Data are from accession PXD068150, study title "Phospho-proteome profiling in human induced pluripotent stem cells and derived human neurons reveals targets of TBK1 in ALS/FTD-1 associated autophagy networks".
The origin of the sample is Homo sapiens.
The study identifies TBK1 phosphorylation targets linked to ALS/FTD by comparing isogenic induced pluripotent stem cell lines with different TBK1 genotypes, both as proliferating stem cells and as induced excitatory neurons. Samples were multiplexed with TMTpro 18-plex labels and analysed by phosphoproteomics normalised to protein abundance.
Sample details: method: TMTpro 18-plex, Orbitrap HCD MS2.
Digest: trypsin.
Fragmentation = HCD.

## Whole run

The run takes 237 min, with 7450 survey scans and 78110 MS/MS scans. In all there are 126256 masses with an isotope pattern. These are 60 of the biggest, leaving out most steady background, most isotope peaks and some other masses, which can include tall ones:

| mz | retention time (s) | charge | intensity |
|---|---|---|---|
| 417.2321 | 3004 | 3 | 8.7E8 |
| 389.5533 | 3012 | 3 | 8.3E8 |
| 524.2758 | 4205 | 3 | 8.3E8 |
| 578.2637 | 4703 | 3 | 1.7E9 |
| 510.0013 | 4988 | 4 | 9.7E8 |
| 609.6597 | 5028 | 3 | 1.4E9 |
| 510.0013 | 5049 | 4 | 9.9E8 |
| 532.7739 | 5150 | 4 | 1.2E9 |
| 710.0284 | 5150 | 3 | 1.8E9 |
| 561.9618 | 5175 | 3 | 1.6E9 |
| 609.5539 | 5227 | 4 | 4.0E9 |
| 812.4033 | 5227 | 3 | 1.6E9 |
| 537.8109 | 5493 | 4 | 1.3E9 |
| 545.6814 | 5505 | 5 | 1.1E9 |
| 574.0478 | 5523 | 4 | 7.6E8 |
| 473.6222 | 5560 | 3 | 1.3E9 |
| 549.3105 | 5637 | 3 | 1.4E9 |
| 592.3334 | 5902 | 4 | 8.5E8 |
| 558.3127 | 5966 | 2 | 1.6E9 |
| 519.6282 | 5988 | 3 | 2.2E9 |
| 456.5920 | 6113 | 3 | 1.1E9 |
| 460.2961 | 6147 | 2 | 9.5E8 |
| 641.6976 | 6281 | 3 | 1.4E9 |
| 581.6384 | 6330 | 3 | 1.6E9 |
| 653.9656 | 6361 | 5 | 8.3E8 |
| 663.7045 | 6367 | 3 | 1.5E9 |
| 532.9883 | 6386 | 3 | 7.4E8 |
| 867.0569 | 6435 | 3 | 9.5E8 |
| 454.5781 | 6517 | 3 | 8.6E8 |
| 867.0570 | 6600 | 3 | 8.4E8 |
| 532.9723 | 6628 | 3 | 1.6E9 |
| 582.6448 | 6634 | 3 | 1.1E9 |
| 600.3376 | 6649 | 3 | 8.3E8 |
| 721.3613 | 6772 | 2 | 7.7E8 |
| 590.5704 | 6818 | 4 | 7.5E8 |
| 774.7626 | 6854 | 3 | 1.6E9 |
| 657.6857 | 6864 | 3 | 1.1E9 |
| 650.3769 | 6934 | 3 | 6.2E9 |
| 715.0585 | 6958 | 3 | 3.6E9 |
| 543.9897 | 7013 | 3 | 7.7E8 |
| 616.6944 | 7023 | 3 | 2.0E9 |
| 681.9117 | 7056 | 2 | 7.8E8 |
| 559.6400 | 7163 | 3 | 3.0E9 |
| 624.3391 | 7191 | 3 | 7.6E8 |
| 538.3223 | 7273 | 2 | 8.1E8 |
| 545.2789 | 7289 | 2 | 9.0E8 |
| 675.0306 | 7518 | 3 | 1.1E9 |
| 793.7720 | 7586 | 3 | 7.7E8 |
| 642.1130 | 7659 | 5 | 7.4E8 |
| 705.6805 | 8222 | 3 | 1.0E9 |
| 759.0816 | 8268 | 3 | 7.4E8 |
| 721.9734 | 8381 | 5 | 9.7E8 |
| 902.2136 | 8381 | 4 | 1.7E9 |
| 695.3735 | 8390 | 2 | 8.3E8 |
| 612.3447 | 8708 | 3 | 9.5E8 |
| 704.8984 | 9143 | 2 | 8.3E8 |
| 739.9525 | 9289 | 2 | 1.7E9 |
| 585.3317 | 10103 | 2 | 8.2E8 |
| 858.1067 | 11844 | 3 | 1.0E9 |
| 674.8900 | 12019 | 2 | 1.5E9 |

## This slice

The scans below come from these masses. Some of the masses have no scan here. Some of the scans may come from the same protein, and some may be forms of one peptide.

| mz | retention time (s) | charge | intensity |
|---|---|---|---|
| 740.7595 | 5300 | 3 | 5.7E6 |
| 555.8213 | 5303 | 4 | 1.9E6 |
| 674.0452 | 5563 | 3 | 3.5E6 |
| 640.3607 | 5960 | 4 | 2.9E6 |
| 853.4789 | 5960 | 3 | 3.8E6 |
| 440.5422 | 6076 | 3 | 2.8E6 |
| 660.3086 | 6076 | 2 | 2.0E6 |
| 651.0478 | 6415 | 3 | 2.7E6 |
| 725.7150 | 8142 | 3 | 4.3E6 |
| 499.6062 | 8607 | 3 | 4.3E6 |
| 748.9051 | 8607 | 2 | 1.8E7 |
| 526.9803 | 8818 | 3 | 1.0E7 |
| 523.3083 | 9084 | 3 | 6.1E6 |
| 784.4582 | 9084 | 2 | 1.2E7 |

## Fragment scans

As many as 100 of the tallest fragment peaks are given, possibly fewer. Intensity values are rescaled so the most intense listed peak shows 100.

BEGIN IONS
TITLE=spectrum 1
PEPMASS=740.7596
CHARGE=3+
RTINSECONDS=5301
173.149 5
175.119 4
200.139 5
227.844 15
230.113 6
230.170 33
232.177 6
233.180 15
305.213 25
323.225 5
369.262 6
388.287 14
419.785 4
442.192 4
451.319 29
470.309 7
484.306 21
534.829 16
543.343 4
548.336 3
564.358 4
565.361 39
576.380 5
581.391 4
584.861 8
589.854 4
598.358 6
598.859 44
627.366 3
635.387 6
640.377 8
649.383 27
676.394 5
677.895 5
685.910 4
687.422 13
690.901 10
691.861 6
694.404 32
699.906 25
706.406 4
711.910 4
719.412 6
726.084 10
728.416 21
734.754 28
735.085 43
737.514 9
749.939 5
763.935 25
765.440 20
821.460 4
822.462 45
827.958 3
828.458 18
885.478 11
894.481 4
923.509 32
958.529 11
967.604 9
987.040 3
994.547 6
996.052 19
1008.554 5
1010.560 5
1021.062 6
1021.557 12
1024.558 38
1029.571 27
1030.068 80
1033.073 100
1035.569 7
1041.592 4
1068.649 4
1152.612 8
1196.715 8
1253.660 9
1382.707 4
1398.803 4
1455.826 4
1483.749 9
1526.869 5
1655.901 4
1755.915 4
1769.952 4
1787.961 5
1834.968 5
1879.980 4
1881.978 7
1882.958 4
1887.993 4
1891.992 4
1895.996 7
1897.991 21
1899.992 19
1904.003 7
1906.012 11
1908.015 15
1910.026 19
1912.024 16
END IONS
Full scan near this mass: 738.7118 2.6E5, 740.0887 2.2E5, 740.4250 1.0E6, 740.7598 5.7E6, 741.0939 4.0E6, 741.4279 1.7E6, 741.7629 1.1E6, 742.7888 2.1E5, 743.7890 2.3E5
Top candidate: (+304.21)-K(+304.21)TETQTTGAENK(+304.21)
Confidence in the match: 0.99
Also possible: -
Source protein: Kanadaptin (SLC4A1AP, Q9BWU0)
Interpreted peaks:
- 451.319: y1+
- 565.361: y2+
- 694.404: y3+
- 765.440: y4+
- 822.462: y5+
- 923.509: y6+
- 1024.558: y7+
- 1152.612: y8+
- 1253.660: y9+
- 1382.707: y10+
- 691.861: y10++
- 1483.749: y11+
- 737.514: b1+
- 369.262: b1++
- 419.785: b2++
- 967.604: b3+
- 484.306: b3++
- 1068.649: b4+
- 534.829: b4++
- 1196.715: b5+
- 598.859: b5++
- 649.383: b6++
- 1398.803: b7+
- 699.906: b7++
- 1455.826: b8+
- 728.416: b8++
- 1526.869: b9+
- 763.935: b9++
- 1655.901: b10+
- 828.458: b10++
- 1769.952: b11+
- 885.478: b11++
- 548.336: y2-NH3+
- 676.394: y3-H2O+
- 589.854: b5-H2O++
- 640.377: b6-H2O++
- 690.901: b7-H2O++
- 719.412: b8-H2O++
- 734.754: parent-H2O+++
- 735.085: parent-NH3+++
- 230.113: int(TQ)
- 305.213: cleaved tag

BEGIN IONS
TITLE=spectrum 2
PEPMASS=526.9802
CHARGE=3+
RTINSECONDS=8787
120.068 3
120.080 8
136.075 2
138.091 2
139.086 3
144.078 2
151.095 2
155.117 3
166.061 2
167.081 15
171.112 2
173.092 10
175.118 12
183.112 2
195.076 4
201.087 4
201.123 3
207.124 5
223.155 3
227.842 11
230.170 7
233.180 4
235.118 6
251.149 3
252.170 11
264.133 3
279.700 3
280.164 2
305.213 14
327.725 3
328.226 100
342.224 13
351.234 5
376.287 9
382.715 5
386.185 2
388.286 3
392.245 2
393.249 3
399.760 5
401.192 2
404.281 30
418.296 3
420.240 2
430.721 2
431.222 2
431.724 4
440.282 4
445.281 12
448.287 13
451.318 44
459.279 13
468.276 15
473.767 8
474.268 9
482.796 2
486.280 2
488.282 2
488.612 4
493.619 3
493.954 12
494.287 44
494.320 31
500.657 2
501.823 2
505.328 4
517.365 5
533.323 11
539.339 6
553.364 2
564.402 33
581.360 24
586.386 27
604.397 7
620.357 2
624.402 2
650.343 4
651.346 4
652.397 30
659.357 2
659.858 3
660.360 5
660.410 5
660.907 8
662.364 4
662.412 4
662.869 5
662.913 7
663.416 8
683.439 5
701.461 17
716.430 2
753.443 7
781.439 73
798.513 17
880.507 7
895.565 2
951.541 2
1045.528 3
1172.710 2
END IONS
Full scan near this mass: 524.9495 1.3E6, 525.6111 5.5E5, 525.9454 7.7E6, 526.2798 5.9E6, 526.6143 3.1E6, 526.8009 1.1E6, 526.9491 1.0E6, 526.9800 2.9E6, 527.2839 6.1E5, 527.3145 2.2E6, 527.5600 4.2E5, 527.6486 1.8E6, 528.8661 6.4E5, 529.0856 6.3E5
Top candidate: (+304.21)-VLS(+79.97)PPHIK(+304.21)
Confidence in the match: 0.99
Also possible: -
Source protein: Ubiquitin-associated protein 1 (UBAP1, Q9NZ09)
Interpreted peaks:
- 451.318: y1+
- 564.402: y2+
- 701.461: y3+
- 351.234: y3++
- 798.513: y4+
- 399.760: y4++
- 895.565: y5+
- 448.287: y5++
- 404.281: b1+
- 517.365: b2+
- 1045.528: y6-NH3+
- 482.796: y6-H3PO4++
- 539.339: y7-H3PO4++
- 586.386: b3-H3PO4+
- 683.439: b4-H3PO4+
- 459.279: b6-H3PO4++
- 376.287: a1+
- 494.320: parent-H3PO4+++
- 305.213: cleaved tag

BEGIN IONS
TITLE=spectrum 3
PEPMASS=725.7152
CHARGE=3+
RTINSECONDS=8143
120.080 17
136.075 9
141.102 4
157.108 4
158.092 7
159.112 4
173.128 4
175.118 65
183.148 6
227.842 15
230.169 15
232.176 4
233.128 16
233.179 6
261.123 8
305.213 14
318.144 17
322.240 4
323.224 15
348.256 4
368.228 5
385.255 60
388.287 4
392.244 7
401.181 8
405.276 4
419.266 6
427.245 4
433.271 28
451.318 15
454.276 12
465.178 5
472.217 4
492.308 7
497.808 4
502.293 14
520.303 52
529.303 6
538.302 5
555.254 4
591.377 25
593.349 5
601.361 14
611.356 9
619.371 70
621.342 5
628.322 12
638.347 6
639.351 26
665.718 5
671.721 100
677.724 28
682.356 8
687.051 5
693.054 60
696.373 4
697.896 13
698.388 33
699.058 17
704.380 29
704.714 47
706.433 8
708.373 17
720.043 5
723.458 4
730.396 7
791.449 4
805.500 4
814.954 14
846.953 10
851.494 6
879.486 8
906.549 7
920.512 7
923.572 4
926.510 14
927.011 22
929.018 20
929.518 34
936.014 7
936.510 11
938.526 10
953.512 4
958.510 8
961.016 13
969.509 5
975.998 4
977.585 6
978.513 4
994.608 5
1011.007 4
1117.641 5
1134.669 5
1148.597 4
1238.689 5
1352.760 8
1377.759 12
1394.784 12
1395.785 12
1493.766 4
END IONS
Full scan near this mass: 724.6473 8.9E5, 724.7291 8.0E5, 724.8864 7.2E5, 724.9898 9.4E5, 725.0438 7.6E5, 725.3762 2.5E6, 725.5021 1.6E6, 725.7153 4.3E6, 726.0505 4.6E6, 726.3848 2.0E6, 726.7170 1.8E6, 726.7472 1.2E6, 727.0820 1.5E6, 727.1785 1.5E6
Top candidate: (+304.21)-QSVPYGM(+15.99)ATVIRS(+79.97)PLR
Confidence in the match: 0.99
Also possible: -
Source protein: Junctophilin-1 (JPH1, Q9HDC5)
Interpreted peaks:
- 175.118: y1+
- 385.255: y3+
- 920.512: y7+
- 433.271: b1+
- 520.303: b2+
- 619.371: b3+
- 879.486: b5+
- 936.510: b6+
- 157.108: y1-H2O+
- 158.092: y1-NH3+
- 368.228: y3-NH3+
- 454.276: y4-H3PO4+
- 723.458: y6-H3PO4+
- 923.572: y8-H3PO4+
- 994.608: y9-H3PO4+
- 497.808: y9-H3PO4++
- 502.293: b2-H2O+
- 601.361: b3-H2O+
- 846.953: b13-H3PO4++
- 405.276: a1+
- 492.308: a2+
- 591.377: a3+
- 851.494: a5+
- 693.054: parent-H3PO4+++
- 704.380: parent-CH4SO+++
- 720.043: parent-NH3+++
- 318.144: int(PYG)
- 465.178: int(PYGM(+15.99))
- 136.075: imm(Y)
- 305.213: cleaved tag
- 704.714: parent-CH4SO+++ isotope

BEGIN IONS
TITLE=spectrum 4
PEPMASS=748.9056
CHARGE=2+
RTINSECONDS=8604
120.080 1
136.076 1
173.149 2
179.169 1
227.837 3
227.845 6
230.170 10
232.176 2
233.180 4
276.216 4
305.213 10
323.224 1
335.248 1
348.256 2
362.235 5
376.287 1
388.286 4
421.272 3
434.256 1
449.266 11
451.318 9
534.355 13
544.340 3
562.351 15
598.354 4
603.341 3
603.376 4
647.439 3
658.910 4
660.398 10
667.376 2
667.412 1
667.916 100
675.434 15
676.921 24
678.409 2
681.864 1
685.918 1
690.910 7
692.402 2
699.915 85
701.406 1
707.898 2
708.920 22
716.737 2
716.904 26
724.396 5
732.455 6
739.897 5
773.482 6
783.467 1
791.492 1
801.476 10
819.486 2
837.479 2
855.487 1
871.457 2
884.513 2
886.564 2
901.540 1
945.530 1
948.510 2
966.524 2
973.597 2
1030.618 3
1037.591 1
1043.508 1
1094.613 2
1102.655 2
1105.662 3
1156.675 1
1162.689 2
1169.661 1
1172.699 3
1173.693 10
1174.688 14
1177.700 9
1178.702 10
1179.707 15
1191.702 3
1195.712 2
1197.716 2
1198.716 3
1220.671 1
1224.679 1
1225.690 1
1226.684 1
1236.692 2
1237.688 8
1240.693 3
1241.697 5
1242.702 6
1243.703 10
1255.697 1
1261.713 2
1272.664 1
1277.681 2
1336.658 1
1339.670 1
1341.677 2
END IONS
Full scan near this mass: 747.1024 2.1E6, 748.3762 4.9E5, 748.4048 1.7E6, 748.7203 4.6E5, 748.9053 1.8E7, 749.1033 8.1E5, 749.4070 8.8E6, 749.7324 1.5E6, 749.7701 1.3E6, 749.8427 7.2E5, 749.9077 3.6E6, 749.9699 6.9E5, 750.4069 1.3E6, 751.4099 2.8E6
Top candidate: (+304.21)-GSLLGS(+79.97)M(+15.99)K(+304.21)
Confidence in the match: 0.99
Also possible: -
Source protein: Junctophilin-1 (JPH1, Q9HDC5)
Interpreted peaks:
- 451.318: y1+
- 598.354: y2+
- 362.235: b1+
- 449.266: b2+
- 562.351: b3+
- 675.434: b4+
- 732.455: b5+
- 667.376: y3-H3PO4+
- 724.396: y4-H3PO4+
- 837.479: y5-H3PO4+
- 871.457: y5-CH4SO+
- 1037.591: y7-H3PO4+
- 544.340: b3-H2O+
- 801.476: b6-H3PO4+
- 948.510: b7-H3PO4+
- 421.272: a2+
- 534.355: a3+
- 647.439: a4+
- 699.915: parent-H3PO4++
- 716.904: parent-CH4SO++
- 739.897: parent-H2O++
- 305.213: cleaved tag

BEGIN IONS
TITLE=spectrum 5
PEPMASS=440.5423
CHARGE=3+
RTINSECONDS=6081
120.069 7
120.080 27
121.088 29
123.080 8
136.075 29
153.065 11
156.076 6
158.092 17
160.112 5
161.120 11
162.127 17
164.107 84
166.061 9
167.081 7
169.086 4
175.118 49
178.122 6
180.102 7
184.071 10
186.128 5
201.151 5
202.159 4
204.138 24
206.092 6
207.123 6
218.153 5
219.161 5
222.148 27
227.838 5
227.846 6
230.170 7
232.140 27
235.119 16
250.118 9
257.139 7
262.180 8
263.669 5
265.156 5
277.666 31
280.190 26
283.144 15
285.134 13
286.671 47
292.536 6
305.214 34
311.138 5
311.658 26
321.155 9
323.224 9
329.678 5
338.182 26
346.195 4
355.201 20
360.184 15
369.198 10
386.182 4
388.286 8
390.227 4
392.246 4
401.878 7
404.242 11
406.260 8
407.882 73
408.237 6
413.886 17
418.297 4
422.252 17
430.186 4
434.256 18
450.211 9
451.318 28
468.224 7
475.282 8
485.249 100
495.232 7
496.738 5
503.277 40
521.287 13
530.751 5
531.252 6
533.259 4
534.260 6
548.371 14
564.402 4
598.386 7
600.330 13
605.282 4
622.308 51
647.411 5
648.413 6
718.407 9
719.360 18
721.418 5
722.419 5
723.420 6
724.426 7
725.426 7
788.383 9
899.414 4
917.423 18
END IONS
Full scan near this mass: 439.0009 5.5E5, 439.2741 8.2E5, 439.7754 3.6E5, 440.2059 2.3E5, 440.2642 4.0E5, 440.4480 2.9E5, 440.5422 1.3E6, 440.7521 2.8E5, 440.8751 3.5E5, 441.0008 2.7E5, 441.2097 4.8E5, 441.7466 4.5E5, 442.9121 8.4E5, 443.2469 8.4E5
Top candidate: (+304.21)-ES(+79.97)PHFYR
Confidence in the match: 0.99
Also possible: -
Source protein: Junctophilin-1 (JPH1, Q9HDC5)
Interpreted peaks:
- 175.118: y1+
- 338.182: y2+
- 485.249: y3+
- 622.308: y4+
- 311.658: y4++
- 719.360: y5+
- 360.184: y5++
- 434.256: b1+
- 158.092: y1-NH3+
- 321.155: y2-NH3+
- 468.224: y3-NH3+
- 605.282: y4-NH3+
- 788.383: y6-H3PO4+
- 503.277: b2-H3PO4+
- 600.330: b3-H3PO4+
- 369.198: b4-H3PO4++
- 406.260: a1+
- 407.882: parent-H3PO4+++
- 120.080: imm(F)
- 136.075: imm(Y)
- 305.214: cleaved tag

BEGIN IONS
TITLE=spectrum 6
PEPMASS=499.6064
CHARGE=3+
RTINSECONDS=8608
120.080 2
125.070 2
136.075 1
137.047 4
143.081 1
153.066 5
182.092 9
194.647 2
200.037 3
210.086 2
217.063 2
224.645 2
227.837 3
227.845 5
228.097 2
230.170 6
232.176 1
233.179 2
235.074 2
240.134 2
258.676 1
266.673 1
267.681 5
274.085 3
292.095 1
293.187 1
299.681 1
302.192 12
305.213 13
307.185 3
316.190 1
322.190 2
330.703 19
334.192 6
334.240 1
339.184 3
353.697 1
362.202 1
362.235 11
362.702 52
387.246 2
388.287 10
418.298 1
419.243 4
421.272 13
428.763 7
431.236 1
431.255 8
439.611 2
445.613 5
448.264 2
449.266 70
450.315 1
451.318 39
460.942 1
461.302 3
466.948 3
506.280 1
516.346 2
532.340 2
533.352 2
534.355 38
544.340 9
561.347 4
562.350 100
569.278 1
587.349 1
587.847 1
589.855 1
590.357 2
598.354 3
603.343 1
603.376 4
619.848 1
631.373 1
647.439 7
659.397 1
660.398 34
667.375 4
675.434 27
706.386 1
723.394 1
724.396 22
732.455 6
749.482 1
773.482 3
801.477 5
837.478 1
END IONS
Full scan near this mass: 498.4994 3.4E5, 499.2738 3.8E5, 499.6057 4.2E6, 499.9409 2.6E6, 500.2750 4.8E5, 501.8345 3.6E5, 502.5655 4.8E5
The same neutral mass as scan 4, at another charge and at about the same time. Shared peaks include that scan's b1+, b2+, b3+, b4+, b5+, y1+ and y2+.
Top candidate: (+304.21)-GSLLGS(+79.97)M(+15.99)K(+304.21)
Confidence in the match: 0.99
Also possible: -
Source protein: Junctophilin-1 (JPH1, Q9HDC5)
Interpreted peaks:
- 451.318: y1+
- 598.354: y2+
- 299.681: y2++
- 362.235: b1+
- 449.266: b2+
- 562.350: b3+
- 675.434: b4+
- 732.455: b5+
- 267.681: y2-CH4SO++
- 667.375: y3-H3PO4+
- 334.192: y3-H3PO4++
- 724.396: y4-H3PO4+
- 362.702: y4-H3PO4++
- 837.478: y5-H3PO4+
- 419.243: y5-H3PO4++
- 431.255: b2-H2O+
- 544.340: b3-H2O+
- 801.477: b6-H3PO4+
- 334.240: a1+
- 421.272: a2+
- 534.355: a3+
- 647.439: a4+
- 466.948: parent-H3PO4+++
- 305.213: cleaved tag

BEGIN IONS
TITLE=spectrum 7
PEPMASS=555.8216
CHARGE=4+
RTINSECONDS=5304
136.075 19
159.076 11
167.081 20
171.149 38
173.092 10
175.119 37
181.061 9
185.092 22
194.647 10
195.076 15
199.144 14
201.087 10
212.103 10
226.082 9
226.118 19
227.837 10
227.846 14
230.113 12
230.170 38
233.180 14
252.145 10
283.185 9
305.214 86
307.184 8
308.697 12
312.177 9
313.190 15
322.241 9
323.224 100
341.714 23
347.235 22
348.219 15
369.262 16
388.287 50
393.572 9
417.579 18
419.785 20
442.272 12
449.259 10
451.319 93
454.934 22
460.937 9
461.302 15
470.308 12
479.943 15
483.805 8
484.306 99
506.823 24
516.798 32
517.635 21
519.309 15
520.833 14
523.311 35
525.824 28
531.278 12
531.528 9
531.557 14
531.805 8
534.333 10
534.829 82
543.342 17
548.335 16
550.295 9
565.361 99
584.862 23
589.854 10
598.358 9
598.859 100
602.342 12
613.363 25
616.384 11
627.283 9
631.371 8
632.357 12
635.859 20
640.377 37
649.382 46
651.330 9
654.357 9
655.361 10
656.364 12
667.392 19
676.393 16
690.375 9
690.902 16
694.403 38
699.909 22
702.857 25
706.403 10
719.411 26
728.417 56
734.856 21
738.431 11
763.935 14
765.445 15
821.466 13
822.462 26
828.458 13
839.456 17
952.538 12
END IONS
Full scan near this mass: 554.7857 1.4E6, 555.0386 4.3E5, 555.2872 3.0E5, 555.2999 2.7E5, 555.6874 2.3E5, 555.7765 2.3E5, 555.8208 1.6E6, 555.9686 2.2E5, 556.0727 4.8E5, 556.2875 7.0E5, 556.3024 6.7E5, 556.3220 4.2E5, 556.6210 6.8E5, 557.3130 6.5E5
The same neutral mass as scan 1, in a different charge state and at about the same time. Shared peaks include scan 1's b8++, b9++, b10++, y1+, y2+, y3+, y4+ and y5+.
Top candidate: (+304.21)-K(+304.21)TETQTTGAENK(+304.21)
Confidence in the match: 0.99
Also possible: -
Source protein: Kanadaptin (SLC4A1AP, Q9BWU0)
Interpreted peaks:
- 451.319: y1+
- 565.361: y2+
- 283.185: y2++
- 694.403: y3+
- 765.445: y4+
- 822.462: y5+
- 369.262: b1++
- 419.785: b2++
- 484.306: b3++
- 534.829: b4++
- 598.859: b5++
- 649.382: b6++
- 699.909: b7++
- 728.417: b8++
- 763.935: b9++
- 828.458: b10++
- 548.335: y2-NH3+
- 676.393: y3-H2O+
- 525.824: b4-H2O++
- 589.854: b5-H2O++
- 640.377: b6-H2O++
- 690.902: b7-H2O++
- 719.411: b8-H2O++
- 212.103: int(TGA-H2O)
- 230.113: int(TGA)
- 305.214: cleaved tag

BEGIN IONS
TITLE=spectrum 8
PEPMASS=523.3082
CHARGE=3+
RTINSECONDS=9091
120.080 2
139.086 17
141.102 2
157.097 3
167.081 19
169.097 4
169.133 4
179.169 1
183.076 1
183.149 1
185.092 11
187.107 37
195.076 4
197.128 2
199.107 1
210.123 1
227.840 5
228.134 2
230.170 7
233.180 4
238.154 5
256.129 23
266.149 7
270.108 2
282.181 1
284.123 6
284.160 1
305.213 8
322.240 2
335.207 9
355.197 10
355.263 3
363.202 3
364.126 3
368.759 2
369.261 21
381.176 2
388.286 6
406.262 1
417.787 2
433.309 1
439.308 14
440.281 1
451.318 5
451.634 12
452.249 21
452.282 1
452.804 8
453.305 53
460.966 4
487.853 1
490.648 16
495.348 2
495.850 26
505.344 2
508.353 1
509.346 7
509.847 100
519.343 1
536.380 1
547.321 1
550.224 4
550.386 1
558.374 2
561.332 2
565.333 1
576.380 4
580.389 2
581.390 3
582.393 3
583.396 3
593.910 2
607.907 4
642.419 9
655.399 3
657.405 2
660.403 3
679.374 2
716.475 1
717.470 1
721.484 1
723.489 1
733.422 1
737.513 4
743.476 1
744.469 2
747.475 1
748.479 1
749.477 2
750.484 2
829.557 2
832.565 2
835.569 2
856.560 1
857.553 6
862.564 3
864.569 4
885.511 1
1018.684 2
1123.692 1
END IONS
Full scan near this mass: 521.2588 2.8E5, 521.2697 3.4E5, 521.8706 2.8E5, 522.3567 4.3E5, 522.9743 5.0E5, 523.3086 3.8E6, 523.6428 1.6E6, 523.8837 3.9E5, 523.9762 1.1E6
Top candidate: (+304.21)-K(+304.21)PALPVS(+79.97)PA
Confidence in the match: 0.99
Also possible: -
Source protein: Kanadaptin (SLC4A1AP, Q9BWU0)
Interpreted peaks:
- 187.107: y2+
- 550.224: y5+
- 737.513: b1+
- 369.261: b1++
- 417.787: b2++
- 453.305: b3++
- 1018.684: b4+
- 509.847: b4++
- 558.374: b5++
- 607.907: b6++
- 169.097: y2-H2O+
- 256.129: y3-H3PO4+
- 355.197: y4-H3PO4+
- 452.249: y5-H3PO4+
- 565.333: y6-H3PO4+
- 733.422: y8-H3PO4+
- 642.419: b7-H3PO4++
- 490.648: parent-H3PO4+++
- 169.133: int(PV-CO)
- 197.128: int(PV)
- 282.181: int(PAL)
- 364.126: int(PVS(+79.97))
- 305.213: cleaved tag

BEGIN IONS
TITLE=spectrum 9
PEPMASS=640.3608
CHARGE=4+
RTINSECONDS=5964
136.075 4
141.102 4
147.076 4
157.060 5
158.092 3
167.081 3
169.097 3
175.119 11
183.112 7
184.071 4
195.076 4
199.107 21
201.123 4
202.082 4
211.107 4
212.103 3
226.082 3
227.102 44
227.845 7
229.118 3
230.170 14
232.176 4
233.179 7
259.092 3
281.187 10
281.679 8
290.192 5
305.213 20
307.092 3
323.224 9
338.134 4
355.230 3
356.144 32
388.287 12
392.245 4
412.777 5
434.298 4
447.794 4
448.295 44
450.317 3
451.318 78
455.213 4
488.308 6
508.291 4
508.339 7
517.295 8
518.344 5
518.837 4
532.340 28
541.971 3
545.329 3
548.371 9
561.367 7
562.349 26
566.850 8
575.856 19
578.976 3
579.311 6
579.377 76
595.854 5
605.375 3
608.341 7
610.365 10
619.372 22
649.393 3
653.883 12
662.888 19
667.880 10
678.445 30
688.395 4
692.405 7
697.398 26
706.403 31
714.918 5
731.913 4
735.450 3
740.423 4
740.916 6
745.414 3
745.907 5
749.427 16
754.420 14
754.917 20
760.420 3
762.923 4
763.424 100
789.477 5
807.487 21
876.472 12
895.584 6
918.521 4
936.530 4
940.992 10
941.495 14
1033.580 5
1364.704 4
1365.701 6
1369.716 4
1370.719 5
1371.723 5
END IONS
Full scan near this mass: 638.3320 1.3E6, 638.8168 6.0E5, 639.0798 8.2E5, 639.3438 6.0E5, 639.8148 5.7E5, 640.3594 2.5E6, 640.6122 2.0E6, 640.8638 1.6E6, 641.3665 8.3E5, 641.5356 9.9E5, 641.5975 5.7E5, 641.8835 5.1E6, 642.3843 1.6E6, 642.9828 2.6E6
Top candidate: (+304.21)-SK(+304.21)APASSSSNPEEVQK(+304.21)
Confidence in the match: 0.99
Also possible: -
Source protein: Kanadaptin (SLC4A1AP, Q9BWU0)
Interpreted peaks:
- 451.318: y1+
- 579.377: y2+
- 290.192: y2++
- 678.445: y3+
- 807.487: y4+
- 936.530: y5+
- 1033.580: y6+
- 517.295: y6++
- 392.245: b1+
- 412.777: b2++
- 895.584: b3+
- 448.295: b3++
- 532.340: b5++
- 575.856: b6++
- 619.372: b7++
- 662.888: b8++
- 706.403: b9++
- 763.424: b10++
- 876.472: b12++
- 940.992: b13++
- 561.367: y2-H2O+
- 562.349: y2-NH3+
- 281.679: y2-NH3++
- 789.477: y4-H2O+
- 918.521: y5-H2O+
- 508.291: y6-H2O++
- 488.308: b4-NH3++
- 566.850: b6-H2O++
- 610.365: b7-H2O++
- 653.883: b8-H2O++
- 697.398: b9-H2O++
- 754.420: b10-H2O++
- 754.917: b10-NH3++
- 141.102: int(AP-CO)
- 169.097: int(AP)
- 184.071: int(SN-H2O)
- 199.107: int(PE-CO)
- 201.123: int(EV-CO)
- 202.082: int(SN)
- 211.107: int(EV-H2O)
- 212.103: int(NP)
- 227.102: int(PE)
- 229.118: int(EV)
- 259.092: int(EE)
- 338.134: int(PEE-H2O)
- 356.144: int(PEE)
- 455.213: int(PEEV)
- 305.213: cleaved tag
- 941.495: b13++ isotope

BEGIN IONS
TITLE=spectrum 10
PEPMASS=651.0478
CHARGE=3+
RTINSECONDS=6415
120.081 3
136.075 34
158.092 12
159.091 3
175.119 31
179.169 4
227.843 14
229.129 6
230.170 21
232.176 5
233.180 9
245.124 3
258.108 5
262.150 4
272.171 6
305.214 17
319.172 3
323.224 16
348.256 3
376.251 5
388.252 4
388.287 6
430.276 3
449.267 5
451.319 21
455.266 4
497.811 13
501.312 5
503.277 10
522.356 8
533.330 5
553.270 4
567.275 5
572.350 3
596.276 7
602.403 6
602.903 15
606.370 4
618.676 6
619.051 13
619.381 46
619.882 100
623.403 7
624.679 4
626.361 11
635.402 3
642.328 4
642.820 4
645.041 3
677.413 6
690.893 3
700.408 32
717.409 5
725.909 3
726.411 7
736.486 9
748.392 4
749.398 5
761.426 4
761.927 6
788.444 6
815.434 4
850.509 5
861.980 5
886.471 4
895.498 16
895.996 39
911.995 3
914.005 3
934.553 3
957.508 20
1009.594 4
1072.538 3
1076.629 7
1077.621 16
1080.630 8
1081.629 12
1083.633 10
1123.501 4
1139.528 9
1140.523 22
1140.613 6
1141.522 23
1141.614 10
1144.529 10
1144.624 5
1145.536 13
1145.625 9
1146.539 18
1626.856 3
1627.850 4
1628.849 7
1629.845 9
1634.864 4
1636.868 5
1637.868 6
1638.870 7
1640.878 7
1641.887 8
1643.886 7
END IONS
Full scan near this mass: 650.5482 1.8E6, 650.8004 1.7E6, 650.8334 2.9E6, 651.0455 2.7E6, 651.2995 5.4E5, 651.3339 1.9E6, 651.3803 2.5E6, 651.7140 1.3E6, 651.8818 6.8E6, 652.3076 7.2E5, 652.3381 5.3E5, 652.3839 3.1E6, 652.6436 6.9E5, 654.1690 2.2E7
Top candidate: (+304.21)-AK(+304.21)ADAADQAALAAR
Confidence in the match: 0.99
Also possible: -
Source protein: Junctophilin-1 (JPH1, Q9HDC5)
Interpreted peaks:
- 175.119: y1+
- 430.276: y4+
- 501.312: y5+
- 572.350: y6+
- 700.408: y7+
- 815.434: y8+
- 886.471: y9+
- 957.508: y10+
- 1072.538: y11+
- 788.444: y13++
- 376.251: b1+
- 497.811: b4++
- 533.330: b5++
- 626.361: b7++
- 725.909: b9++
- 761.426: b10++
- 158.092: y1-NH3+
- 229.129: y2-NH3+
- 348.256: a1+
- 645.041: parent-H2O+++
- 305.214: cleaved tag
- 761.927: b10++ isotope

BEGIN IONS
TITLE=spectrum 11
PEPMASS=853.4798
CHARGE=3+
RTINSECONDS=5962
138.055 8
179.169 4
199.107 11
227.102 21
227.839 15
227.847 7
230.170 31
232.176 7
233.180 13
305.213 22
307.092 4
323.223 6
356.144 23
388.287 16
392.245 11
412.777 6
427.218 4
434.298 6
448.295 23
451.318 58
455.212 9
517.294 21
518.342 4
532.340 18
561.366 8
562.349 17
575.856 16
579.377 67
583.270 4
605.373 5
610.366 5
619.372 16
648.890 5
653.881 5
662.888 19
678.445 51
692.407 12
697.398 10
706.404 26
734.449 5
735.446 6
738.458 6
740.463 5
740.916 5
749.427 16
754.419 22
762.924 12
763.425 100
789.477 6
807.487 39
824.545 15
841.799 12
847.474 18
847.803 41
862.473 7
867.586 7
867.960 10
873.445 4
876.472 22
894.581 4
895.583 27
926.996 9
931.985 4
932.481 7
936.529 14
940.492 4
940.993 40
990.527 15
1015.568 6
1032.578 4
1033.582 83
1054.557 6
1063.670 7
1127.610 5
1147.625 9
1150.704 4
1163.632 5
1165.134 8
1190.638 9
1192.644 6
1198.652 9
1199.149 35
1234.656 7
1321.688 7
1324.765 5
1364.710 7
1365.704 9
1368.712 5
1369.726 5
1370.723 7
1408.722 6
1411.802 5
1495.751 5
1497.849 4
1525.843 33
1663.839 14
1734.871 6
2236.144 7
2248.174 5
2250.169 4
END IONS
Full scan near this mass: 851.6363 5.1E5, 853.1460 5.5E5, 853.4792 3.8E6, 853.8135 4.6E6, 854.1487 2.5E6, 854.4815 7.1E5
The same neutral mass as scan 9, in a different charge state and at about the same time. Shared peaks include that scan's b13++, y1+, y2+, y3+, y4+, y5+, y6+ and y6++.
Top candidate: (+304.21)-SK(+304.21)APASSSSNPEEVQK(+304.21)
Confidence in the match: 0.99
Also possible: -
Source protein: Kanadaptin (SLC4A1AP, Q9BWU0)
Interpreted peaks:
- 451.318: y1+
- 579.377: y2+
- 678.445: y3+
- 807.487: y4+
- 936.529: y5+
- 1033.582: y6+
- 517.294: y6++
- 1147.625: y7+
- 1234.656: y8+
- 1321.688: y9+
- 1408.722: y10+
- 1495.751: y11+
- 1663.839: y13+
- 1734.871: y14+
- 392.245: b1+
- 824.545: b2+
- 412.777: b2++
- 895.583: b3+
- 448.295: b3++
- 1063.670: b5+
- 532.340: b5++
- 1150.704: b6+
- 575.856: b6++
- 619.372: b7++
- 1324.765: b8+
- 662.888: b8++
- 1411.802: b9+
- 706.404: b9++
- 1525.843: b10+
- 763.425: b10++
- 876.472: b12++
- 940.993: b13++
- 990.527: b14++
- 1054.557: b15++
- 561.366: y2-H2O+
- 562.349: y2-NH3+
- 789.477: y4-H2O+
- 1015.568: y6-H2O+
- 610.366: b7-H2O++
- 653.881: b8-H2O++
- 697.398: b9-H2O++
- 754.419: b10-H2O++
- 931.985: b13-H2O++
- 932.481: b13-NH3++
- 867.586: a3+
- 1497.849: a10+
- 847.474: parent-H2O+++
- 847.803: parent-NH3+++
- 199.107: int(PE-CO)
- 227.102: int(PE)
- 356.144: int(PEE)
- 455.212: int(PEEV)
- 583.270: int(PEEVQ)
- 305.213: cleaved tag

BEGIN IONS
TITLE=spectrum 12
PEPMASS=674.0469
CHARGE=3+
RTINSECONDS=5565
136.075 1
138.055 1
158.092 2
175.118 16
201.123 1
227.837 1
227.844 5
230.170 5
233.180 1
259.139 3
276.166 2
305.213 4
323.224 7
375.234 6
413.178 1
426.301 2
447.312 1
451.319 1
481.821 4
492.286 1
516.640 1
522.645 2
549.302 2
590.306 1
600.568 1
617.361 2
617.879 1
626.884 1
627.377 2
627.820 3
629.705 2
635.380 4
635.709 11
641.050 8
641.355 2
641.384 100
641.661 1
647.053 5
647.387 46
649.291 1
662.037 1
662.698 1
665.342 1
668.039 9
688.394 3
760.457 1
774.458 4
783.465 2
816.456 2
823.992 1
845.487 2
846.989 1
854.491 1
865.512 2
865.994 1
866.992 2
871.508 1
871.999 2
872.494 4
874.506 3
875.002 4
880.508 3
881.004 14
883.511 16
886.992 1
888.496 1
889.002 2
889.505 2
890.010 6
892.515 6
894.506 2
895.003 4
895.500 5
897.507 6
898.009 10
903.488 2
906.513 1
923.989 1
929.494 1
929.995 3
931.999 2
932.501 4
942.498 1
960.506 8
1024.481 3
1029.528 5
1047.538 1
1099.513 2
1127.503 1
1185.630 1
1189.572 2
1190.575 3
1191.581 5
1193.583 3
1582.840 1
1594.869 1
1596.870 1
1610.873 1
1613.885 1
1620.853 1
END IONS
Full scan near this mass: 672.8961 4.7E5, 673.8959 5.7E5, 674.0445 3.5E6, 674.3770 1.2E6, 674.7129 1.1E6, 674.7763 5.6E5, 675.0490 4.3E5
Top candidate: (+304.21)-K(+304.21)RS(+79.97)GSQALEVTR
Confidence in the match: 0.98
Also possible: -
Source protein: Disheveled-associated activator of morphogenesis 2 (DAAM2, Q86T65)
Interpreted peaks:
- 175.118: y1+
- 276.166: y2+
- 375.234: y3+
- 617.361: y5+
- 688.394: y6+
- 816.456: y7+
- 903.488: y8+
- 960.506: y9+
- 1127.503: y10+
- 447.312: b2++
- 158.092: y1-NH3+
- 259.139: y2-NH3+
- 942.498: y9-H2O+
- 1029.528: y10-H3PO4+
- 1185.630: y11-H3PO4+
- 481.821: b3-H3PO4++
- 617.879: b6-H3PO4++
- 774.458: b9-H3PO4++
- 823.992: b10-H3PO4++
- 641.384: parent-H3PO4+++
- 668.039: parent-H2O+++
- 305.213: cleaved tag

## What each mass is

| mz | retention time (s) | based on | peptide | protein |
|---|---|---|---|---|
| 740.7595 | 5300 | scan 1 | (+304.21)-K(+304.21)TETQTTGAENK(+304.21) | SLC4A1AP |
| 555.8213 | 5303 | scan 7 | (+304.21)-K(+304.21)TETQTTGAENK(+304.21) | SLC4A1AP |
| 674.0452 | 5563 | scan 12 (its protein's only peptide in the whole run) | (+304.21)-K(+304.21)RS(+79.97)GSQALEVTR | DAAM2 (rests on one peptide) |
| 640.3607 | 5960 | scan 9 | (+304.21)-SK(+304.21)APASSSSNPEEVQK(+304.21) | SLC4A1AP |
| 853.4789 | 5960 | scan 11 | (+304.21)-SK(+304.21)APASSSSNPEEVQK(+304.21) | SLC4A1AP |
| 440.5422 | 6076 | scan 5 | (+304.21)-ES(+79.97)PHFYR | JPH1 |
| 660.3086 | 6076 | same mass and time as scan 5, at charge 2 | (+304.21)-ES(+79.97)PHFYR | JPH1 |
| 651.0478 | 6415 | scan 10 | (+304.21)-AK(+304.21)ADAADQAALAAR | JPH1 |
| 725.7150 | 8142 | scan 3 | (+304.21)-QSVPYGM(+15.99)ATVIRS(+79.97)PLR | JPH1 |
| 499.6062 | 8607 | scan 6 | (+304.21)-GSLLGS(+79.97)M(+15.99)K(+304.21) | JPH1 |
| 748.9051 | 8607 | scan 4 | (+304.21)-GSLLGS(+79.97)M(+15.99)K(+304.21) | JPH1 |
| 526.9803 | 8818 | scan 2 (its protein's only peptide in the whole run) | (+304.21)-VLS(+79.97)PPHIK(+304.21) | UBAP1 (rests on one peptide) |
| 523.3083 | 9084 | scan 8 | (+304.21)-K(+304.21)PALPVS(+79.97)PA | SLC4A1AP |
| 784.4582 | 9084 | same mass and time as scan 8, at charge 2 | (+304.21)-K(+304.21)PALPVS(+79.97)PA | SLC4A1AP |

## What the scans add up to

- Scans 1, 7, 8, 9 and 11: 3 peptides of Kanadaptin (SLC4A1AP, Q9BWU0). These scans cover residues 22-30, 33-48 and 534-545 of its 742 residues.
- Scans 3, 4, 5, 6 and 10: 4 peptides of Junctophilin-1 (JPH1, Q9HDC5). These scans cover residues 145-160, 215-222, 386-399 and 451-457 of its 661 residues.